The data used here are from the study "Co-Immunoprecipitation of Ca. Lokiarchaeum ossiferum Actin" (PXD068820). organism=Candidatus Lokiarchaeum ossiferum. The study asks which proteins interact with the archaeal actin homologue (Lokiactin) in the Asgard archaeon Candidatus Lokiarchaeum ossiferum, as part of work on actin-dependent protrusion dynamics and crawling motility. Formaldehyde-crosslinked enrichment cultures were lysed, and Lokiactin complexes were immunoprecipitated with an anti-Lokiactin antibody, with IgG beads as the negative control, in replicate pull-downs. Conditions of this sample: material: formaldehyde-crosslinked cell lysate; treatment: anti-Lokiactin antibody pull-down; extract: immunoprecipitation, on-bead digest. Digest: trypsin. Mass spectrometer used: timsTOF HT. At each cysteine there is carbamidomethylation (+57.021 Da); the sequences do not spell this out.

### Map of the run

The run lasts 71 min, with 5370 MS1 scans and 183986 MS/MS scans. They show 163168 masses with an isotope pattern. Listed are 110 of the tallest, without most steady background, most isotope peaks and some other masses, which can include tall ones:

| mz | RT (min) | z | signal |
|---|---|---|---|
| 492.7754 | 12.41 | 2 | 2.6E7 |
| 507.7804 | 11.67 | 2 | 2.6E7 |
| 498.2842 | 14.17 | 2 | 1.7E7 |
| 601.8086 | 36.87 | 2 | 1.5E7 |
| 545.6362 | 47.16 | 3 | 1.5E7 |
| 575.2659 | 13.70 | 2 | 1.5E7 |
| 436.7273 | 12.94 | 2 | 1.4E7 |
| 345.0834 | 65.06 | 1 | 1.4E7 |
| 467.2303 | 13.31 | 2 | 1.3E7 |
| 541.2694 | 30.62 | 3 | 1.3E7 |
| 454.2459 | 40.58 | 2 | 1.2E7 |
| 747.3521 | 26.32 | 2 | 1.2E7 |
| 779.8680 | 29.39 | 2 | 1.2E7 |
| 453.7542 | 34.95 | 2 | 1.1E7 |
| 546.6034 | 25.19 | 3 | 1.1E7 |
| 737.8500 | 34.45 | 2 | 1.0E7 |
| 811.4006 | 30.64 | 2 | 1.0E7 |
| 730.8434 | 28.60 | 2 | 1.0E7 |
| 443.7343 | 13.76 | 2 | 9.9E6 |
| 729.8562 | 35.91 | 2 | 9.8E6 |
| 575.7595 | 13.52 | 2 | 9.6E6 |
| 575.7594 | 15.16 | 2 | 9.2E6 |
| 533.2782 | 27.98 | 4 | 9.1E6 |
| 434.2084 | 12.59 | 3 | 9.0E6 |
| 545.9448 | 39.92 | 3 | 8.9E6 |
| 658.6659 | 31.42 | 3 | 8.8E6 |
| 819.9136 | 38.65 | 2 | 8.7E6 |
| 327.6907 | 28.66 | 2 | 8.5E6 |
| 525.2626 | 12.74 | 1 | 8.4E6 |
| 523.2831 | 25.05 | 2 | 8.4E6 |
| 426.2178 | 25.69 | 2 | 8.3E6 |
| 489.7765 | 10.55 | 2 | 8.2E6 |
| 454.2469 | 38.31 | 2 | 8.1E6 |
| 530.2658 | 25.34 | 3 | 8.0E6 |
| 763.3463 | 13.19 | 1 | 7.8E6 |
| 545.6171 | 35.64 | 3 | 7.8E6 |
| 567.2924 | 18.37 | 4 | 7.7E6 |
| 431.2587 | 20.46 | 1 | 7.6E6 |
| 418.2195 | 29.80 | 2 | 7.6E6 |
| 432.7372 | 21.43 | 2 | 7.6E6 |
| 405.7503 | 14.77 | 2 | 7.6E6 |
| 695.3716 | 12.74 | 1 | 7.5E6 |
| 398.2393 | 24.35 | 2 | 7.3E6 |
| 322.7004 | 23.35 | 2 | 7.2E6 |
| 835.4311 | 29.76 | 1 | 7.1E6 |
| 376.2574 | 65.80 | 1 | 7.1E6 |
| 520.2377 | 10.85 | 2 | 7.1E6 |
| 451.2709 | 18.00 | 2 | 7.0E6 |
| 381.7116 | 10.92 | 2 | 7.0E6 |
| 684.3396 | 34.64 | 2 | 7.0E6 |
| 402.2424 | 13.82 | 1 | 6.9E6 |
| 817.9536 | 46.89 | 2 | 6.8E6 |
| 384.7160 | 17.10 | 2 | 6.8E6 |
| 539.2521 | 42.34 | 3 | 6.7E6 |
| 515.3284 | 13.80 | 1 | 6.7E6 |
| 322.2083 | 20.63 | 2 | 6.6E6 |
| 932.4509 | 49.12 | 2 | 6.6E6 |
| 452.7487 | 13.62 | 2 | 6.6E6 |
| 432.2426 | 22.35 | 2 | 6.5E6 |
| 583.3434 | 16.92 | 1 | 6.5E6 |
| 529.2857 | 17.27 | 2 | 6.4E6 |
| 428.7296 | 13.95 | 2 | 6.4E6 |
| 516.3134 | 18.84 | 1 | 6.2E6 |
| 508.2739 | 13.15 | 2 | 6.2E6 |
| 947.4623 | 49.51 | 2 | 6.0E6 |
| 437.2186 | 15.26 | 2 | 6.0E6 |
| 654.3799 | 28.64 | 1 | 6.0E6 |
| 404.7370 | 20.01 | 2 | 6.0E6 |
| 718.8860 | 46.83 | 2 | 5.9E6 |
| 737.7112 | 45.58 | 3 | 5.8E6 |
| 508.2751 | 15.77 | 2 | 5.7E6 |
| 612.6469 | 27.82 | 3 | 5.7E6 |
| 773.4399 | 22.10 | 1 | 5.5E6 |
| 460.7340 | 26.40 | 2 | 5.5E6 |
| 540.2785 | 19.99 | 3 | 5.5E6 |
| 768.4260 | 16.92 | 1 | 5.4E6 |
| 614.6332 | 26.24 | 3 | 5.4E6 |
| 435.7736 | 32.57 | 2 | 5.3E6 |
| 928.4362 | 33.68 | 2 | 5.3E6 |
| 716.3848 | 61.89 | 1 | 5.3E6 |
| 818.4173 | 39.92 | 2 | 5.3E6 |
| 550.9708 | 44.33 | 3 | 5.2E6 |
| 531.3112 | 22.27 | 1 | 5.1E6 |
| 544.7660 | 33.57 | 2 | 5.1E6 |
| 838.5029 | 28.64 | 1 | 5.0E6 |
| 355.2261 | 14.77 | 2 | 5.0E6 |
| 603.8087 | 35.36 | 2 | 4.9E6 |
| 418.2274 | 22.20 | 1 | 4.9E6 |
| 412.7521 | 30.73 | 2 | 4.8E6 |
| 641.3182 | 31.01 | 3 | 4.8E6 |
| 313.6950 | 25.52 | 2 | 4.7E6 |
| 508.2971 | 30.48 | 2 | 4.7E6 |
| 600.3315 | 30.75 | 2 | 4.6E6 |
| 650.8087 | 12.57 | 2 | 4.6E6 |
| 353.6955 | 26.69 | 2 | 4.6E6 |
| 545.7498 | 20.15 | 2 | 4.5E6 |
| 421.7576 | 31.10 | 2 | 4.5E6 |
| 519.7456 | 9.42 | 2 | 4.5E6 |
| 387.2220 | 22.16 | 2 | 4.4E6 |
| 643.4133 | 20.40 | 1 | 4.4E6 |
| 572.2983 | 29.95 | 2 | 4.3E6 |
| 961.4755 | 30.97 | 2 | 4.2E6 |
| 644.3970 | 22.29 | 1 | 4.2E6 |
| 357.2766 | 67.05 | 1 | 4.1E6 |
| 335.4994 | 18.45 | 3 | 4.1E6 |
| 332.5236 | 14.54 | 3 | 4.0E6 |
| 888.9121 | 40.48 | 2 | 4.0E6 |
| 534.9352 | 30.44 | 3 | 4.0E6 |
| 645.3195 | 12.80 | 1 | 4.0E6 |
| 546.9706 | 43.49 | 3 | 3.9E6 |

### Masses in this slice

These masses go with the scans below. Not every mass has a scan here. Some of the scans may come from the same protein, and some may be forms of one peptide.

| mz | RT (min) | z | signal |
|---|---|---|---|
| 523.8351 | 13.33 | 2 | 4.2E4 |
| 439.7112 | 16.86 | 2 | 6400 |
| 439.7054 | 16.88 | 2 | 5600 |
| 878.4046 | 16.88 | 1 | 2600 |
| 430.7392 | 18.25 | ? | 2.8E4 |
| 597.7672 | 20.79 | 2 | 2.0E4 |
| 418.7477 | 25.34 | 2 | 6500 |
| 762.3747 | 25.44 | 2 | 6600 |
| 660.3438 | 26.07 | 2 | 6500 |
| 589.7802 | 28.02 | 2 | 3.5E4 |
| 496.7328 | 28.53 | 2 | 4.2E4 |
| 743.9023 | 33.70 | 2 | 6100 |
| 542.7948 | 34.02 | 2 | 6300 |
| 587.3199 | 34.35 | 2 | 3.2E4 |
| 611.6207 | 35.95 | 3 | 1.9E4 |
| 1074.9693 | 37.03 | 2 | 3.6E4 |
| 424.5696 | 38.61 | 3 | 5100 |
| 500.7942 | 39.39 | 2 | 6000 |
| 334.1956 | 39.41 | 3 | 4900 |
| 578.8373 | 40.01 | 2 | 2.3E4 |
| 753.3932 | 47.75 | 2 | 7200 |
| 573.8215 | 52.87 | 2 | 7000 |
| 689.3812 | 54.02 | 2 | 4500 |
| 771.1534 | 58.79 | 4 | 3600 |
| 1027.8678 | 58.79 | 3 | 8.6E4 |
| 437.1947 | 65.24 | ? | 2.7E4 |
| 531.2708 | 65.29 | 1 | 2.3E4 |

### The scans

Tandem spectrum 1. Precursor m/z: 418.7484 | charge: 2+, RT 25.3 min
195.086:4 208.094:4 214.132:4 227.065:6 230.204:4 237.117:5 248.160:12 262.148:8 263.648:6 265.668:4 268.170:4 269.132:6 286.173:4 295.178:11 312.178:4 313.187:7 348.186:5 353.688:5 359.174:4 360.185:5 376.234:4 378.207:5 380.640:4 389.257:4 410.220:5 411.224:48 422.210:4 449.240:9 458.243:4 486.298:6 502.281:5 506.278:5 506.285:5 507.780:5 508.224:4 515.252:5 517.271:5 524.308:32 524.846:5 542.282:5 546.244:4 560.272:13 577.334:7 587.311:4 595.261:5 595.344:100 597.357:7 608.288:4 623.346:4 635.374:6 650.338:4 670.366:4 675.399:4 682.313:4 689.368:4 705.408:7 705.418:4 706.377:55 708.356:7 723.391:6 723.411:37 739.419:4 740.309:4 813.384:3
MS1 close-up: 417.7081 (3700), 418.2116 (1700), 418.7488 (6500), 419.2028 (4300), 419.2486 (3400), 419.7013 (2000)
Fragment matches: 248.16 [y2] | 295.18 [b3-H2O] | 313.19 [b3] | 353.69 [y6-NH3 2+] | 411.22 [y3] | 449.24 [int AIYT] | 524.31 [y4] | 577.33 [y5-H2O] | 595.34 [y5] | 706.38 [y6-NH3] | 723.41 [y6]
Proposed sequence: LQAIYTK
ID confidence: 99%

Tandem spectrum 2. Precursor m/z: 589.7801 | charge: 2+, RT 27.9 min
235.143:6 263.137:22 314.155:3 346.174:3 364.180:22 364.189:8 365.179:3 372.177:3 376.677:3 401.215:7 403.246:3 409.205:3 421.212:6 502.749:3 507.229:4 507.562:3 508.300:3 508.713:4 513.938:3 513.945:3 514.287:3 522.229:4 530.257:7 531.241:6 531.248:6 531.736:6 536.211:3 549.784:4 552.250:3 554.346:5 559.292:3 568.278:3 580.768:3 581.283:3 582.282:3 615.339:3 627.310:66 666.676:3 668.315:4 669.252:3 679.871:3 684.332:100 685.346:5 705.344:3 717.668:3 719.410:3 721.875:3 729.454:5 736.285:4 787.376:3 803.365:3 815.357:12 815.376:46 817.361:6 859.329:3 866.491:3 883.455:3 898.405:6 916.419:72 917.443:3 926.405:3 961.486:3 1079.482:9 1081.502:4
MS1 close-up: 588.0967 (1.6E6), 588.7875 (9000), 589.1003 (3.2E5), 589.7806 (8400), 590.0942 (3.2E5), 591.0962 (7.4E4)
Fragment matches: 235.14 [a2] | 263.14 [b2] | 314.16 [y5 2+] | 346.17 [b3-H2O] | 364.19 [b3] | 530.26 [y4] | 531.24 [y9-H2O 2+] | 531.74 [y9-NH3 2+] | 552.25 [b5] | 580.77 [prec-H2O 2+] | 627.31 [y5] | 684.33 [y6] | 815.38 [y7] | 898.41 [y8-H2O] | 916.42 [y8] | 1079.48 [y9]
Proposed sequence: VYTMGPPREE
ID confidence: 99%

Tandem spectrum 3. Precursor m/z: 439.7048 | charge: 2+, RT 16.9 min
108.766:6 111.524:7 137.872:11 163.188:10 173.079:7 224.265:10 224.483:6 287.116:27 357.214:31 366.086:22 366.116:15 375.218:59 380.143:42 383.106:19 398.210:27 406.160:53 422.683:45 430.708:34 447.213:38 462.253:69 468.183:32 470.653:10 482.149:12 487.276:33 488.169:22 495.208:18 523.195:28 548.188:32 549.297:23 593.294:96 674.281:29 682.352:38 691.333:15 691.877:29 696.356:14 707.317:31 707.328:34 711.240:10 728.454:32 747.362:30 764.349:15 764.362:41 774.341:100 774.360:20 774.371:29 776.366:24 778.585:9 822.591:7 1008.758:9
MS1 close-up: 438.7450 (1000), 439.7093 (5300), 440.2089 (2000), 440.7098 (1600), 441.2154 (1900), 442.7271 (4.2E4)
Fragment matches: 357.21 [y3-H2O] | 375.22 [y3] | 430.71 [prec-H2O 2+] | 462.25 [y4] | 593.29 [y5] | 707.33 [y6] | 764.36 [y7]
Proposed sequence: NGNMSIDK
ID confidence: 98%

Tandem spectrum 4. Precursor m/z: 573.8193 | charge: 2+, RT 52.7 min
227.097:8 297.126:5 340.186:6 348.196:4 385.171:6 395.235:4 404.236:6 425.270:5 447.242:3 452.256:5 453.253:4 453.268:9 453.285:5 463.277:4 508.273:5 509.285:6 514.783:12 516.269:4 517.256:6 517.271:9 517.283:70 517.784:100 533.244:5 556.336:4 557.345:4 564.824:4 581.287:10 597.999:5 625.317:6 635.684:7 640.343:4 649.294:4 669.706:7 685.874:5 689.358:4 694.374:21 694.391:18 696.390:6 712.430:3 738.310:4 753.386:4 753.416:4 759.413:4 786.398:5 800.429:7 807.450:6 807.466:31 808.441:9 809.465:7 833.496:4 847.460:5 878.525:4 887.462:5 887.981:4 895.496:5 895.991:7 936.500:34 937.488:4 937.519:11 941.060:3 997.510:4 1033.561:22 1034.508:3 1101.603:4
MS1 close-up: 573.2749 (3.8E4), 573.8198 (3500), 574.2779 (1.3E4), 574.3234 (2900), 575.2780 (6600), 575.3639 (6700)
Fragment matches: 340.19 [b3] | 395.24 [y3] | 404.24 [y7 2+] | 452.26 [y4] | 453.27 [b4] | 508.27 [y9-H2O 2+] | 517.28 [y9 2+] | 564.82 [prec-H2O 2+] | 581.29 [y5] | 694.37 [y6] | 807.47 [y7] | 936.50 [y8] | 1033.56 [y9]
Proposed sequence: LPEILEGFTK
ID confidence: 99%

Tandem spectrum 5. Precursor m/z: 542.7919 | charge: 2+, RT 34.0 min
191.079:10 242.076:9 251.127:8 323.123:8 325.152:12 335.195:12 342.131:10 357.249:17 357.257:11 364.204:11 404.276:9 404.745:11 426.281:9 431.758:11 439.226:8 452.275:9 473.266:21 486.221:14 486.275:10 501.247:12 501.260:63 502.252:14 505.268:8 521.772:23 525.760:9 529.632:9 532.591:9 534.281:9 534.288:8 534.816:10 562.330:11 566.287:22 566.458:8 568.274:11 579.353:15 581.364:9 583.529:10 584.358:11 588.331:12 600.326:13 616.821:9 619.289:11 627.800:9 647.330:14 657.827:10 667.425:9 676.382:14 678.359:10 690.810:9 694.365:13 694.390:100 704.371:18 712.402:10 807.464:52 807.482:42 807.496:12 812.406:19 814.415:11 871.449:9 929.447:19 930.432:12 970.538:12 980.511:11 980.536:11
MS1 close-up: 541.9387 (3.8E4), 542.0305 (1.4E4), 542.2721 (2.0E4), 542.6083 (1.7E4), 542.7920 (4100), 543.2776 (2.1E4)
Fragment matches: 505.27 [int IDYL] | 534.28 [prec-NH3 2+] | 562.33 [y4-NH3] | 579.35 [y4] | 676.38 [y5-H2O] | 694.39 [y5] | 807.46 [y6] | 970.54 [y7]
Proposed sequence: NYIDYLRK
ID confidence: 98%

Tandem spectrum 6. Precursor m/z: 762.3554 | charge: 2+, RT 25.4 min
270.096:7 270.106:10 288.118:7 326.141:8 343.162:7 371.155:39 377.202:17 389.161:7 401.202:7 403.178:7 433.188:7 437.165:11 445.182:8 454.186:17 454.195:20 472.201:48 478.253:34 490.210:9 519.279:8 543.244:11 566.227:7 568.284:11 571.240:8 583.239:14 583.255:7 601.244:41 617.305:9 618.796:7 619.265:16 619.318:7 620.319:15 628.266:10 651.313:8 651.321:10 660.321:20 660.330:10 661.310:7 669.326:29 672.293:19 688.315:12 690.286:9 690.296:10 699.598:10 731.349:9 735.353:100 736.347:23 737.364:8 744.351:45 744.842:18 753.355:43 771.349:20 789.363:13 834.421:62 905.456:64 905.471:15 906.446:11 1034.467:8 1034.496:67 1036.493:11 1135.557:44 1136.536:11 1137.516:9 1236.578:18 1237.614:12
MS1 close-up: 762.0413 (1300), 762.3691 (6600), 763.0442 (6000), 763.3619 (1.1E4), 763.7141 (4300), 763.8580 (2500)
Fragment matches: 270.11 [b3-H2O] | 288.12 [b3] | 371.16 [b4-H2O] | 377.20 [y3] | 389.16 [b4] | 401.20 [int TEAV] | 472.20 [b5-H2O] | 478.25 [y4] | 490.21 [b5] | 568.28 [y11 2+] | 601.24 [b6-H2O] | 618.80 [y12 2+] | 619.27 [b6] | 620.32 [y6] | 660.32 [y13-H2O 2+] | 669.33 [y13 2+] | 672.29 [b7-H2O] | 690.30 [b7] | 735.35 [y7] | 753.36 [prec-H2O 2+] | 771.35 [b8-H2O] | 789.36 [b8] | 834.42 [y8] | 905.46 [y9] | 1034.50 [y10] | 1135.56 [y11] | 1236.58 [y12]
Proposed sequence: GETTTEAVDAATTEK
ID confidence: 75%
Other contenders: another sequence or form - 25%

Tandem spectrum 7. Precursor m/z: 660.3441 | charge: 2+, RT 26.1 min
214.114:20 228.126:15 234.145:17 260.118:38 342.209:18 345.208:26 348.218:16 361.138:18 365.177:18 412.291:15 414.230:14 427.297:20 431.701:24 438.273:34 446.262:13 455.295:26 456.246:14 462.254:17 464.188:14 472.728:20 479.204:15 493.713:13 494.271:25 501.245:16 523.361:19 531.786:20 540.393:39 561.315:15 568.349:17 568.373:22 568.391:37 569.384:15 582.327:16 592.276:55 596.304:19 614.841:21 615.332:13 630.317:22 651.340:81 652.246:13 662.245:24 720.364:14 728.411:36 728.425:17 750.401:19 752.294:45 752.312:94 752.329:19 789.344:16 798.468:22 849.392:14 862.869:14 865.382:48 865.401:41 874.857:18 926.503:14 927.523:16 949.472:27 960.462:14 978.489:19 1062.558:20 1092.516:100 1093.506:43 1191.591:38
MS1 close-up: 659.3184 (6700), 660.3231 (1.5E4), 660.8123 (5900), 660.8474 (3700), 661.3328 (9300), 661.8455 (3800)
Fragment matches: 234.15 [y2] | 342.21 [b3] | 438.27 [b4-NH3] | 455.30 [b4] | 501.25 [int NIIC] | 568.37 [b5] | 592.28 [y5] | 596.30 [y10 2+] | 651.34 [prec-H2O 2+] | 728.41 [b6] | 752.31 [y6] | 865.38 [y7] | 926.50 [b8] | 960.46 [y8-H2O] | 978.49 [y8] | 1092.52 [y9] | 1191.59 [y10]
Proposed sequence: KVNIICPTCSK
ID confidence: 99%

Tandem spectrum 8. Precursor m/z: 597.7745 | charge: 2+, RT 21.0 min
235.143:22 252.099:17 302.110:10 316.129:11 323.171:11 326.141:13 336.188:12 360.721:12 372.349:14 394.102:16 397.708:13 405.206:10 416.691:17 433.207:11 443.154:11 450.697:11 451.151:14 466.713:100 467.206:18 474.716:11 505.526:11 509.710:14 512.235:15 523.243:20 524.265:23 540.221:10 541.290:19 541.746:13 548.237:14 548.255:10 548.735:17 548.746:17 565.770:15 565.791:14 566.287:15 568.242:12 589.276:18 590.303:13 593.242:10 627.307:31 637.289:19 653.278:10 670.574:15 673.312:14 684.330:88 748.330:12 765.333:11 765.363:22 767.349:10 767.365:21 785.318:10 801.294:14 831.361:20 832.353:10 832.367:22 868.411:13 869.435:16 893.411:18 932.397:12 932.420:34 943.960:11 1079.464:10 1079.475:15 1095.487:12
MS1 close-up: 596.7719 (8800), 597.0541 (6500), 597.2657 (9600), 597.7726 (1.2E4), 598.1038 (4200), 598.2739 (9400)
Relative to scan 2, this peptide measures about 15.99 Da heavier. The peaks in common include that scan's y5 and y6. Shifted by that mass: that scan's b5 to 568.24, y7 to 831.36, y8 to 932.42, y9 to 1095.49.
Fragment matches: 235.14 [a2] | 336.19 [a3] | 433.21 [y3] | 466.71 [y8 2+] | 548.24 [y9 2+] | 548.74 [y9 2+ 13C] | 568.24 [b5] | 627.31 [y5] | 684.33 [y6] | 767.37 [y7-CH4SO] | 831.36 [y7] | 868.41 [y8-CH4SO] | 932.42 [y8] | 1095.49 [y9]
Proposed sequence: VYTM(ox)GPPREE
ID confidence: 99%

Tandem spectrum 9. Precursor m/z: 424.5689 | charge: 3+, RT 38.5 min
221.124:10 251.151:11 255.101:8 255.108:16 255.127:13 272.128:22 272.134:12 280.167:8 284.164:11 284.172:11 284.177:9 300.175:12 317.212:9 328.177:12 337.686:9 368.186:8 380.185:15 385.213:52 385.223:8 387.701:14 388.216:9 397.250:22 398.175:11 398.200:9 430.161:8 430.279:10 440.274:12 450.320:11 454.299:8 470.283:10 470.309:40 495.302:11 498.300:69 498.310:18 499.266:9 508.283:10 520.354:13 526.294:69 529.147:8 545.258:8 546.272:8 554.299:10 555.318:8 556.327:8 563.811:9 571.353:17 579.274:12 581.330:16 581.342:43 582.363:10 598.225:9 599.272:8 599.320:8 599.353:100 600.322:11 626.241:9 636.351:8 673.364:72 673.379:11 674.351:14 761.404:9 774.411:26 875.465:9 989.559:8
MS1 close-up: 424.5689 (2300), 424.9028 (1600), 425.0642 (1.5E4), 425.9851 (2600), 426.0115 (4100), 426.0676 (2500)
Fragment matches: 251.15 [int LH] | 255.11 [b2-NH3] | 272.13 [b2] | 284.17 [y2] | 300.18 [b5 2+] | 328.18 [y5-H2O 2+] | 368.19 [b3-NH3] | 385.22 [b3] | 397.25 [y3] | 470.31 [a4] | 498.30 [b4] | 508.28 [y4-H2O] | 526.29 [y4] | 554.30 [b9-H2O 2+] | 571.35 [a5] | 581.34 [b5-H2O] | 599.35 [b5] | 636.35 [prec 2+] | 673.36 [y5] | 774.41 [y6] | 875.47 [b7]
Proposed sequence: DRLLTFELHK
ID confidence: 90%

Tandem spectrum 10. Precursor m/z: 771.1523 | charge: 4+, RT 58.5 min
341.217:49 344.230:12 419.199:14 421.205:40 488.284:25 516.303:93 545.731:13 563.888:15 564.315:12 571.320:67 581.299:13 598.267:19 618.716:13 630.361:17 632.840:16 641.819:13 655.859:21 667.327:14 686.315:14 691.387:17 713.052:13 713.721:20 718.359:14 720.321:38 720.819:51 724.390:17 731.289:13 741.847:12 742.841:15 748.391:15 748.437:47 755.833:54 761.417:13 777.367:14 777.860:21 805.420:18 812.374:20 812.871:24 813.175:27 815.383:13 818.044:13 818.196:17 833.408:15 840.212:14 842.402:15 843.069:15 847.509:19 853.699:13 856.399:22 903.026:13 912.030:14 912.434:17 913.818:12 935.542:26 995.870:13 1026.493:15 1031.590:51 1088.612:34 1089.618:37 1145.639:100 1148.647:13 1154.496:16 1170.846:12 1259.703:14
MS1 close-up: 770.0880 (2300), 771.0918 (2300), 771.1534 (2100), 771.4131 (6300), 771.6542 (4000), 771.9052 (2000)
Fragment matches: 341.22 [y3] | 421.21 [int PPPE] | 488.28 [y4] | 516.30 [y9 2+] | 564.32 [y11-H2O 2+] | 742.84 [b14 2+] | 748.44 [y6] | 847.51 [y7] | 912.43 [b17 2+] | 1031.59 [y9] | 1088.61 [y10] | 1089.62 [y10 13C] | 1145.64 [y11]
Proposed sequence: TVAPSTCSKPTCPPPELLGGPSVFIFPPK
ID confidence: 90%

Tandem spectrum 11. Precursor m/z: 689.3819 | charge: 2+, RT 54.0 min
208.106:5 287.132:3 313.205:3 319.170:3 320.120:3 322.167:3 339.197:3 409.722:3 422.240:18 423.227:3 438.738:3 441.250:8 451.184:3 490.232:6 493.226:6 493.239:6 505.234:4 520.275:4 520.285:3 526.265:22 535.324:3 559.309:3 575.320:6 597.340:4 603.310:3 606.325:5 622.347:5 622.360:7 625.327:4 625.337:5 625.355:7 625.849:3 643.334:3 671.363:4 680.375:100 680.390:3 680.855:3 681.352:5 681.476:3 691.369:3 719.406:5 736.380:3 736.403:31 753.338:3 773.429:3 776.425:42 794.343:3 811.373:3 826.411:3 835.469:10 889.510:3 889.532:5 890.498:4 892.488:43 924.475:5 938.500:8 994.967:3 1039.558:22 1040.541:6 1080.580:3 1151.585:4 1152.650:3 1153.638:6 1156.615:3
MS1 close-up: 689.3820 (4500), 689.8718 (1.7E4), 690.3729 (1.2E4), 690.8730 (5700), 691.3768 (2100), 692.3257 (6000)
Fragment matches: 208.11 [b2-H2O] | 339.20 [b3] | 409.72 [y8-NH3 2+] | 422.24 [y4] | 520.29 [y10 2+] | 526.27 [b5-NH3] | 535.32 [y5] | 622.36 [y6] | 625.34 [b6-NH3] | 625.36 [y12 2+] | 680.38 [prec-H2O 2+] | 680.86 [prec-NH3 2+] | 681.35 [prec-NH3 2+ 13C] | 736.40 [y7] | 826.41 [b8-NH3] | 835.47 [y8] | 892.49 [y9] | 938.50 [b9-H2O] | 1039.56 [y10] | 1152.65 [y11] | 1156.62 [b11-H2O]
Proposed sequence: QPIFGVNSIFAGK
ID confidence: 99%

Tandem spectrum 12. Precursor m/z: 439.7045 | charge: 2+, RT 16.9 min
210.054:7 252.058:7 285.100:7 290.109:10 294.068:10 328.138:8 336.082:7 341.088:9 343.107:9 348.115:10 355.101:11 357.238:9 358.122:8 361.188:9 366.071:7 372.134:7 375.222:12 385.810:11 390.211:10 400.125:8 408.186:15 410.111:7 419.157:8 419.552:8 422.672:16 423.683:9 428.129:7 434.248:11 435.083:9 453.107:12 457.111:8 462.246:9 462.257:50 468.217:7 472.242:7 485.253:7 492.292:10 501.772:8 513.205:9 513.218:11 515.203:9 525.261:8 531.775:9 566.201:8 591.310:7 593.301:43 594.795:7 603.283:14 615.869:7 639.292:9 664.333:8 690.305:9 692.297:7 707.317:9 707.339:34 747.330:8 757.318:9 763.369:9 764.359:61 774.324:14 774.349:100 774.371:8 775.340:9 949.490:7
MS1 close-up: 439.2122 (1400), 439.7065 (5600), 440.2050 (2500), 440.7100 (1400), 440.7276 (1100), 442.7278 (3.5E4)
The same precursor as scan 3 and at about the same time. The peaks in common include scan 3's y3, y4, y5, y6 and y7.
Fragment matches: 375.22 [y3] | 400.13 [b4-NH3] | 462.26 [y4] | 593.30 [y5] | 690.31 [y6-NH3] | 707.34 [y6] | 747.33 [y7-NH3] | 764.36 [y7]
Proposed sequence: NGNMSIDK
ID confidence: 99%

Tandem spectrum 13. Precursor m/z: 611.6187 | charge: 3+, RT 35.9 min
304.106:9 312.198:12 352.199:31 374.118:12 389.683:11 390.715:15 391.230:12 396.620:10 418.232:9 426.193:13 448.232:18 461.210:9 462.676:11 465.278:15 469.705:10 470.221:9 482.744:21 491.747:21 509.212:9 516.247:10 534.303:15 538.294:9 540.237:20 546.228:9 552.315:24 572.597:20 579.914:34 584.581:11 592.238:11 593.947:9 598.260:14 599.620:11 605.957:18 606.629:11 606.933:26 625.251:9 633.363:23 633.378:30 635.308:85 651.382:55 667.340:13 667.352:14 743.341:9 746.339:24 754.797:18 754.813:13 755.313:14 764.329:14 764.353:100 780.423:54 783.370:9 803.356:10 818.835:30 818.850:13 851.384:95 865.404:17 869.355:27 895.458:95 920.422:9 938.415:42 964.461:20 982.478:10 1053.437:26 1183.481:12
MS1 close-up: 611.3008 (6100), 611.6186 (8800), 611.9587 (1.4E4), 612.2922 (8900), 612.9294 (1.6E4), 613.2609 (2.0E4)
Fragment matches: 352.20 [b3] | 374.12 [int EED] | 390.72 [b7 2+] | 391.23 [y3] | 426.19 [y7 2+] | 448.23 [b8 2+] | 465.28 [b4] | 469.71 [y8 2+] | 482.74 [b9-H2O 2+] | 491.75 [b9 2+] | 534.30 [b5-H2O] | 552.32 [b5] | 605.96 [prec-NH3 3+] | 633.38 [b6-H2O] | 635.31 [y5] | 651.38 [b6] | 746.34 [y6-H2O] | 764.35 [y6] | 780.42 [b7] | 851.38 [y7] | 895.46 [b8] | 938.42 [y8] | 964.46 [b9-H2O] | 982.48 [b9] | 1053.44 [y9]
Proposed sequence: ITHLSVEDSSEEDIMK
ID confidence: 99%

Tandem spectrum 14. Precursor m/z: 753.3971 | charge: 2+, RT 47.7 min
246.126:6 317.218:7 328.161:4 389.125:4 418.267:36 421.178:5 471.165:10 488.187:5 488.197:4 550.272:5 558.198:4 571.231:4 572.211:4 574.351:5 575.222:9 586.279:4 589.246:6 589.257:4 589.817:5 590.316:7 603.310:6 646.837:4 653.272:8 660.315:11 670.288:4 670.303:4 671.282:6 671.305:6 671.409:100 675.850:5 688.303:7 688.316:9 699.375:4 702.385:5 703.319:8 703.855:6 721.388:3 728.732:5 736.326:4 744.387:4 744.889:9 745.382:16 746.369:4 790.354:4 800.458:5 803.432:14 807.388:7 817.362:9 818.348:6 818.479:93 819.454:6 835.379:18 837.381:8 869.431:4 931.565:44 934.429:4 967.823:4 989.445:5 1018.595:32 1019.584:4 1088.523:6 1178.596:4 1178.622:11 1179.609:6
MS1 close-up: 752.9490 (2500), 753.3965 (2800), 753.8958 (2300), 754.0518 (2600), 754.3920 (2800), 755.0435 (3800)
Fragment matches: 317.22 [y3] | 328.16 [b4] | 389.13 [int GGNC] | 418.27 [y4] | 471.17 [b5-NH3] | 488.20 [b5] | 558.20 [b6-NH3] | 574.35 [y6] | 575.22 [b6] | 589.82 [y11 2+] | 646.84 [y12 2+] | 660.32 [a7] | 670.30 [b7-H2O] | 671.28 [b7-NH3] | 671.41 [y7] | 688.30 [b7] | 703.86 [y14 2+] | 744.39 [prec-H2O 2+] | 744.89 [prec-NH3 2+] | 800.46 [y8-H2O] | 817.36 [b8-H2O] | 818.35 [b8-NH3] | 818.48 [y8] | 835.38 [b8] | 931.57 [y9] | 989.45 [b10] | 1018.60 [y10] | 1088.52 [b11] | 1178.62 [y11]
Proposed sequence: VGGNCSIFPGVTIGK
ID confidence: 99%

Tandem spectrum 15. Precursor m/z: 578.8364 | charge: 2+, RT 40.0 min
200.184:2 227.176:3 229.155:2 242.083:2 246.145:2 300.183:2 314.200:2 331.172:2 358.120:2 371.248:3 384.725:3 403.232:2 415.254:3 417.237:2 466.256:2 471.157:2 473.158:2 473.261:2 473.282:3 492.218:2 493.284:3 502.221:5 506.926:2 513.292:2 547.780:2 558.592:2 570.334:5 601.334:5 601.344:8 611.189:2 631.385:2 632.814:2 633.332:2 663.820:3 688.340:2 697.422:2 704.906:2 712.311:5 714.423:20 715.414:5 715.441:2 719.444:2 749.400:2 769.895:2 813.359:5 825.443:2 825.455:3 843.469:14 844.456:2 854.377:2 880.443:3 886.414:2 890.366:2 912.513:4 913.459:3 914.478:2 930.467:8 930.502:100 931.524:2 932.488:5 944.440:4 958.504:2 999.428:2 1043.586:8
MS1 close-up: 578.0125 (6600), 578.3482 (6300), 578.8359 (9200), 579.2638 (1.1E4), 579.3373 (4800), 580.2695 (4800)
Fragment matches: 227.18 [b2] | 473.28 [y4] | 513.29 [y9-H2O 2+] | 601.34 [y5] | 714.42 [y6] | 825.46 [y7-H2O] | 843.47 [y7] | 930.50 [y8] | 1043.59 [y9]
Proposed sequence: IISELQNIAR
ID confidence: 99%

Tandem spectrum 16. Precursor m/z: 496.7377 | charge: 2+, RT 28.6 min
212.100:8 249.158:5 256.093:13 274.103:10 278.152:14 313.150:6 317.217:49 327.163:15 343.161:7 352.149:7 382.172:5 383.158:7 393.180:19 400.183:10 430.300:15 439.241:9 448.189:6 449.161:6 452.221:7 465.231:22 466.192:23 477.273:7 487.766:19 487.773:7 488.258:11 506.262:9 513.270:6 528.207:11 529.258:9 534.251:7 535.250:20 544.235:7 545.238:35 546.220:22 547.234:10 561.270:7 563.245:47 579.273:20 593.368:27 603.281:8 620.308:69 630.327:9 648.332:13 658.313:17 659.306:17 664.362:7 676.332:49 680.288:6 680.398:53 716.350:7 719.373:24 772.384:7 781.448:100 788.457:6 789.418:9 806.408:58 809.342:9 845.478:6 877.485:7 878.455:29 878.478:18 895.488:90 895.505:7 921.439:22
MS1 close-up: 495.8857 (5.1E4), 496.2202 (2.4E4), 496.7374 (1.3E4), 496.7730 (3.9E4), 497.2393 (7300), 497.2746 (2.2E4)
Fragment matches: 256.09 [b3-H2O] | 274.10 [b3] | 278.15 [y2] | 343.16 [int NLD] | 393.18 [y3] | 452.22 [y8-H2O 2+] | 488.26 [y4-H2O] | 506.26 [y4] | 603.28 [y5-NH3] | 620.31 [y5] | 719.37 [y6] | 806.41 [y7] | 921.44 [y8]
Proposed sequence: ADSVNLDMK
ID confidence: 99%

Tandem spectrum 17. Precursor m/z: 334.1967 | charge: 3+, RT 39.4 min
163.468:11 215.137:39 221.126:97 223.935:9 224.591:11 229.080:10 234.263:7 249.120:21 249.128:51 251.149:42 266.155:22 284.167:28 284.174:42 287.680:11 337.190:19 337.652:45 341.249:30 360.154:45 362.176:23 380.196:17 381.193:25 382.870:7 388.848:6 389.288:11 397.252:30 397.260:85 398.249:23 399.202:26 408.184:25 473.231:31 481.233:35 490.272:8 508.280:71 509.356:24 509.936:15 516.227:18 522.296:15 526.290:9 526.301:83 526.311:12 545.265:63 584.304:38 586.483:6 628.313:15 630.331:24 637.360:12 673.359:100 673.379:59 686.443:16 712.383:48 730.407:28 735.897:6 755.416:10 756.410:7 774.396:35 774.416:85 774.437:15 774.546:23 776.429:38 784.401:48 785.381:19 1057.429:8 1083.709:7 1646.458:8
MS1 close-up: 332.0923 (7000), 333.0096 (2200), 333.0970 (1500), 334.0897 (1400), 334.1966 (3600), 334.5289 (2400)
Relative to scan 9, the neutral mass is about 271.12 Da lighter. The peaks in common include that scan's y2, y3, y4, y5 and y6.
Fragment matches: 284.17 [y2] | 337.19 [y5 2+] | 380.20 [int ELH] | 397.25 [y3] | 508.28 [y4-H2O] | 526.30 [y4] | 673.36 [y5] | 756.41 [y6-H2O] | 774.42 [y6]
Proposed sequence: LLTFELHK
ID confidence: 99%

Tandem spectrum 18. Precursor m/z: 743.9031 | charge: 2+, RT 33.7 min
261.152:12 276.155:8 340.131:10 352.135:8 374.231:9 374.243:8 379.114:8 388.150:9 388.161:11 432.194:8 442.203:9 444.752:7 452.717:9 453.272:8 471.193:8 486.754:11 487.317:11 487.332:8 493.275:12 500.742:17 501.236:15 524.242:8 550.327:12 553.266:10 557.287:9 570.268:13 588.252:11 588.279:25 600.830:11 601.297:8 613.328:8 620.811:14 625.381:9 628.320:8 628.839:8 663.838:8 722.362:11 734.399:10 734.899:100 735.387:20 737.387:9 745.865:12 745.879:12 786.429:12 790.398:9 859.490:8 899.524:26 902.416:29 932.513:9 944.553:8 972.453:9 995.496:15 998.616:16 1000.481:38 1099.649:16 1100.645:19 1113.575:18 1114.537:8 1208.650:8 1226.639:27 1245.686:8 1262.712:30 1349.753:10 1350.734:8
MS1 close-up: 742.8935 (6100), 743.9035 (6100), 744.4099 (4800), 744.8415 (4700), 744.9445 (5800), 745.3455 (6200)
Fragment matches: 261.15 [y2] | 374.24 [y3] | 388.16 [b3] | 442.20 [b8-H2O 2+] | 471.19 [b4-H2O] | 487.32 [y4] | 500.74 [b9 2+] | 550.33 [y10 2+] | 557.29 [b10 2+] | 570.27 [b5-H2O] | 588.28 [b5] | 734.90 [prec-H2O 2+] | 735.39 [prec-NH3 2+] | 899.52 [y8] | 998.62 [y9] | 1000.48 [b9] | 1099.65 [y10] | 1100.65 [y10 13C] | 1113.58 [b10] | 1208.65 [b11-H2O] | 1226.64 [b11] | 1245.69 [y11-NH3] | 1262.71 [y11] | 1349.75 [y12]
Proposed sequence: HSYTVQANVILNK
ID confidence: 99%

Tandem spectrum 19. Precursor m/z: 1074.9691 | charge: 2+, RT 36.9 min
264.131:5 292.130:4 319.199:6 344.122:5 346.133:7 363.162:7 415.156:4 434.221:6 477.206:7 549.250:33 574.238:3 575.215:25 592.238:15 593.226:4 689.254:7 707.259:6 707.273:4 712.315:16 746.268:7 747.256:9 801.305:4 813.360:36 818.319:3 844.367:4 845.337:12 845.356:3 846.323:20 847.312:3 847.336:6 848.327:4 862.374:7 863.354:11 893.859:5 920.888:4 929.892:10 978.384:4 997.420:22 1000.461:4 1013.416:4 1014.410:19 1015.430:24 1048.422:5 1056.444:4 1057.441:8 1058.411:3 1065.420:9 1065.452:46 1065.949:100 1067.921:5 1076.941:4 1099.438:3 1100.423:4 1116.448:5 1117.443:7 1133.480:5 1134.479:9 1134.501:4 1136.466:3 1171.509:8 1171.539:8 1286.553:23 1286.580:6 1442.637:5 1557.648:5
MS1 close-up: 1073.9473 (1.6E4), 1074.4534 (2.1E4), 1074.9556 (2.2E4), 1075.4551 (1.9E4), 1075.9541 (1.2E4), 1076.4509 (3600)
Fragment matches: none
Proposed sequence: none found

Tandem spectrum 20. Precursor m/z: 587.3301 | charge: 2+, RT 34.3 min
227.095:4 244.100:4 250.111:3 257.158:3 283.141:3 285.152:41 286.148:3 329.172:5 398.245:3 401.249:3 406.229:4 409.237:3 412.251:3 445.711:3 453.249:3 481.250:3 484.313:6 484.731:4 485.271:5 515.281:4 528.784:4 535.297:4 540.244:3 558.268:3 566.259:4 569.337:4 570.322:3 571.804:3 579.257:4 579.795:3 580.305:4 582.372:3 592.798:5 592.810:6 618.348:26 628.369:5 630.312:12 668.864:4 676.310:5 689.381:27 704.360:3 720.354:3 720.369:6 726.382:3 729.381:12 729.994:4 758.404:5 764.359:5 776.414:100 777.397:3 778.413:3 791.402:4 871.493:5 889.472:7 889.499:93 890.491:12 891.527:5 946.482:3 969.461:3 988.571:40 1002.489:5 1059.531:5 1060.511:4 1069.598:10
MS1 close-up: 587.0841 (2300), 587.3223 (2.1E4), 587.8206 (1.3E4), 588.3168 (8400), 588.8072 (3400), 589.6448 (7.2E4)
Fragment matches: 257.16 [a3] | 285.15 [b3] | 398.25 [b4] | 485.27 [b5] | 618.35 [y6] | 689.38 [y7] | 758.40 [y8-H2O] | 776.41 [y8] | 871.49 [y9-H2O] | 889.50 [y9] | 988.57 [y10]
Proposed sequence: NAVISAGSVIDK
ID confidence: 90%

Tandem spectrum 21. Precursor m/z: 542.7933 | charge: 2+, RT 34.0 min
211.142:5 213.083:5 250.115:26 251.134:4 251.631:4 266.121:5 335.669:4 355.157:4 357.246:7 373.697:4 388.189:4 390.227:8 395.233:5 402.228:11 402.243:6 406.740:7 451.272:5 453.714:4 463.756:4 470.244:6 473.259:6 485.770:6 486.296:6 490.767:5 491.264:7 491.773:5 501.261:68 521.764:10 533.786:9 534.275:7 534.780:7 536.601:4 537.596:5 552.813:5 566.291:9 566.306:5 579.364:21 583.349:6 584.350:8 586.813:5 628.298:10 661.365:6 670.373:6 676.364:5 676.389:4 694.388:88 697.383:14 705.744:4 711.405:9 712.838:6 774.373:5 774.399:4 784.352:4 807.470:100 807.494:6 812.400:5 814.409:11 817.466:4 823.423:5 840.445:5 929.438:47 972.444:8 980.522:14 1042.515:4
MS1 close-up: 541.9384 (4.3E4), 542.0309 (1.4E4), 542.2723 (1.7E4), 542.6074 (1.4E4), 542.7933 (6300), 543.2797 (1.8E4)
The same precursor as scan 5 and at about the same time. The peaks in common include that scan's y4, y5 and y6.
Fragment matches: 250.12 [a2] | 395.23 [y6-H2O 2+] | 485.77 [y7 2+] | 533.79 [prec-H2O 2+] | 534.28 [prec-NH3 2+] | 534.78 [prec-NH3 2+ 13C] | 579.36 [y4] | 676.39 [y5-H2O] | 694.39 [y5] | 807.47 [y6]
Proposed sequence: NYIDYLRK
ID confidence: 95%

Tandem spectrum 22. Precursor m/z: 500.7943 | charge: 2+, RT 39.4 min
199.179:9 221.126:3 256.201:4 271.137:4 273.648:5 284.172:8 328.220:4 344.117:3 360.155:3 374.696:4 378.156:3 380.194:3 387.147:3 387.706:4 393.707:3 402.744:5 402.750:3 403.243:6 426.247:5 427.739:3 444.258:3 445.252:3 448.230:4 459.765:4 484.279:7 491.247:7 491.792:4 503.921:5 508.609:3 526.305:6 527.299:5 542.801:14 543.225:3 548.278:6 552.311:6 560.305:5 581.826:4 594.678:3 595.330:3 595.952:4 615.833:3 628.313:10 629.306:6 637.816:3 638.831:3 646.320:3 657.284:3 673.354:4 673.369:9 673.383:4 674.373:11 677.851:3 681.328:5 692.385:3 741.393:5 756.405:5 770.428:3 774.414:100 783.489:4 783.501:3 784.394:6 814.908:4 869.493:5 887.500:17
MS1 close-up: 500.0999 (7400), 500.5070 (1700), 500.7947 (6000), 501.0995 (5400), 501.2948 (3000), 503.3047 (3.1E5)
Same neutral mass as scan 17, at another charge and at about the same time. Recurring here: scan 17's y2, y4, y5 and y6.
Fragment matches: 199.18 [a2] | 284.17 [y2] | 328.22 [b3] | 380.19 [int ELH] | 387.71 [y6 2+] | 427.74 [b7 2+] | 444.26 [y7 2+] | 491.25 [int LTFE] | 491.79 [prec-H2O 2+] | 526.31 [y4] | 673.37 [y5] | 756.41 [y6-H2O] | 774.41 [y6] | 869.49 [y7-H2O] | 887.50 [y7]
Proposed sequence: LLTFELHK
ID confidence: 99%

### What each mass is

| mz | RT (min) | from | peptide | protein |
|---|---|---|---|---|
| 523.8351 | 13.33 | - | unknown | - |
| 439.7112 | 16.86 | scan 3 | NGNMSIDK | Uncharacterized protein (A0ABY6HYD1) |
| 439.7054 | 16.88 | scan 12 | NGNMSIDK | Uncharacterized protein (A0ABY6HYD1) |
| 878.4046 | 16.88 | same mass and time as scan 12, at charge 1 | NGNMSIDK | Uncharacterized protein (A0ABY6HYD1) |
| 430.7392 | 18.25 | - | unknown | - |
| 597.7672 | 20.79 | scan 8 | VYTM(ox)GPPREE | - |
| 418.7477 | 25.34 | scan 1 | LQAIYTK | Uncharacterized protein (A0ABY6HYD1) |
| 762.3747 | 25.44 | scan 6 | GETTTEAVDAATTEK (uncertain) | - |
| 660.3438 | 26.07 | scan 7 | KVNIICPTCSK | Uncharacterized protein (A0ABY6HYD1) |
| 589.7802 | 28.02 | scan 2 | VYTMGPPREE | - |
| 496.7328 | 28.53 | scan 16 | ADSVNLDMK | Uncharacterized protein (A0ABY6HYD1) |
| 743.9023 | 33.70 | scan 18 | HSYTVQANVILNK | 2,3,4,5-tetrahydropyridine-2,6-dicarboxylate N-acetyltransferase (A0ABY6HVG8) |
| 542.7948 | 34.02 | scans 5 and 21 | NYIDYLRK | Uncharacterized protein (A0ABY6HYD1) |
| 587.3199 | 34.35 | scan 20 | NAVISAGSVIDK | 2,3,4,5-tetrahydropyridine-2,6-dicarboxylate N-acetyltransferase (A0ABY6HVG8) |
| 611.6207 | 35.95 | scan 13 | ITHLSVEDSSEEDIMK | Uncharacterized protein (A0ABY6HYD1) |
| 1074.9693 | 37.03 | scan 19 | unknown | - |
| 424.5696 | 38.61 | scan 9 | DRLLTFELHK | Uncharacterized protein (A0ABY6HYD1) |
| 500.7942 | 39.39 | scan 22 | LLTFELHK | Uncharacterized protein (A0ABY6HYD1) |
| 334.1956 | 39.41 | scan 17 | LLTFELHK | Uncharacterized protein (A0ABY6HYD1) |
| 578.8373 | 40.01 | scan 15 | IISELQNIAR | Uncharacterized protein (A0ABY6HYD1) |
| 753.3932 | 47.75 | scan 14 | VGGNCSIFPGVTIGK | 2,3,4,5-tetrahydropyridine-2,6-dicarboxylate N-acetyltransferase (A0ABY6HVG8) |
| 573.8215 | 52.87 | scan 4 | LPEILEGFTK | Uncharacterized protein (A0ABY6HYD1) |
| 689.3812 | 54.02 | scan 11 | QPIFGVNSIFAGK | 2,3,4,5-tetrahydropyridine-2,6-dicarboxylate N-acetyltransferase (A0ABY6HVG8) |
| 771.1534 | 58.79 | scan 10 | TVAPSTCSKPTCPPPELLGGPSVFIFPPK | - |
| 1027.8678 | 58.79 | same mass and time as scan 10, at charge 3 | TVAPSTCSKPTCPPPELLGGPSVFIFPPK | - |
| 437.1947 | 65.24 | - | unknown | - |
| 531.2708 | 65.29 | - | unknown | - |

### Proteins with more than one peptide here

- Scans 1, 3, 4, 5, 7, 9, 12, 13, 15, 16, 17, 21 and 22: 10 peptides of Uncharacterized protein (NEF87_004636, A0ABY6HYD1). These scans cover residues 7-17, 88-96, 209-223, 270-285 and 325-362 of its 369 residues.
- Scans 11, 14, 18 and 20: 4 peptides of 2,3,4,5-tetrahydropyridine-2,6-dicarboxylate N-acetyltransferase (NEF87_003613, A0ABY6HVG8). These scans cover residues 6-31 and 148-174 of its 215 residues.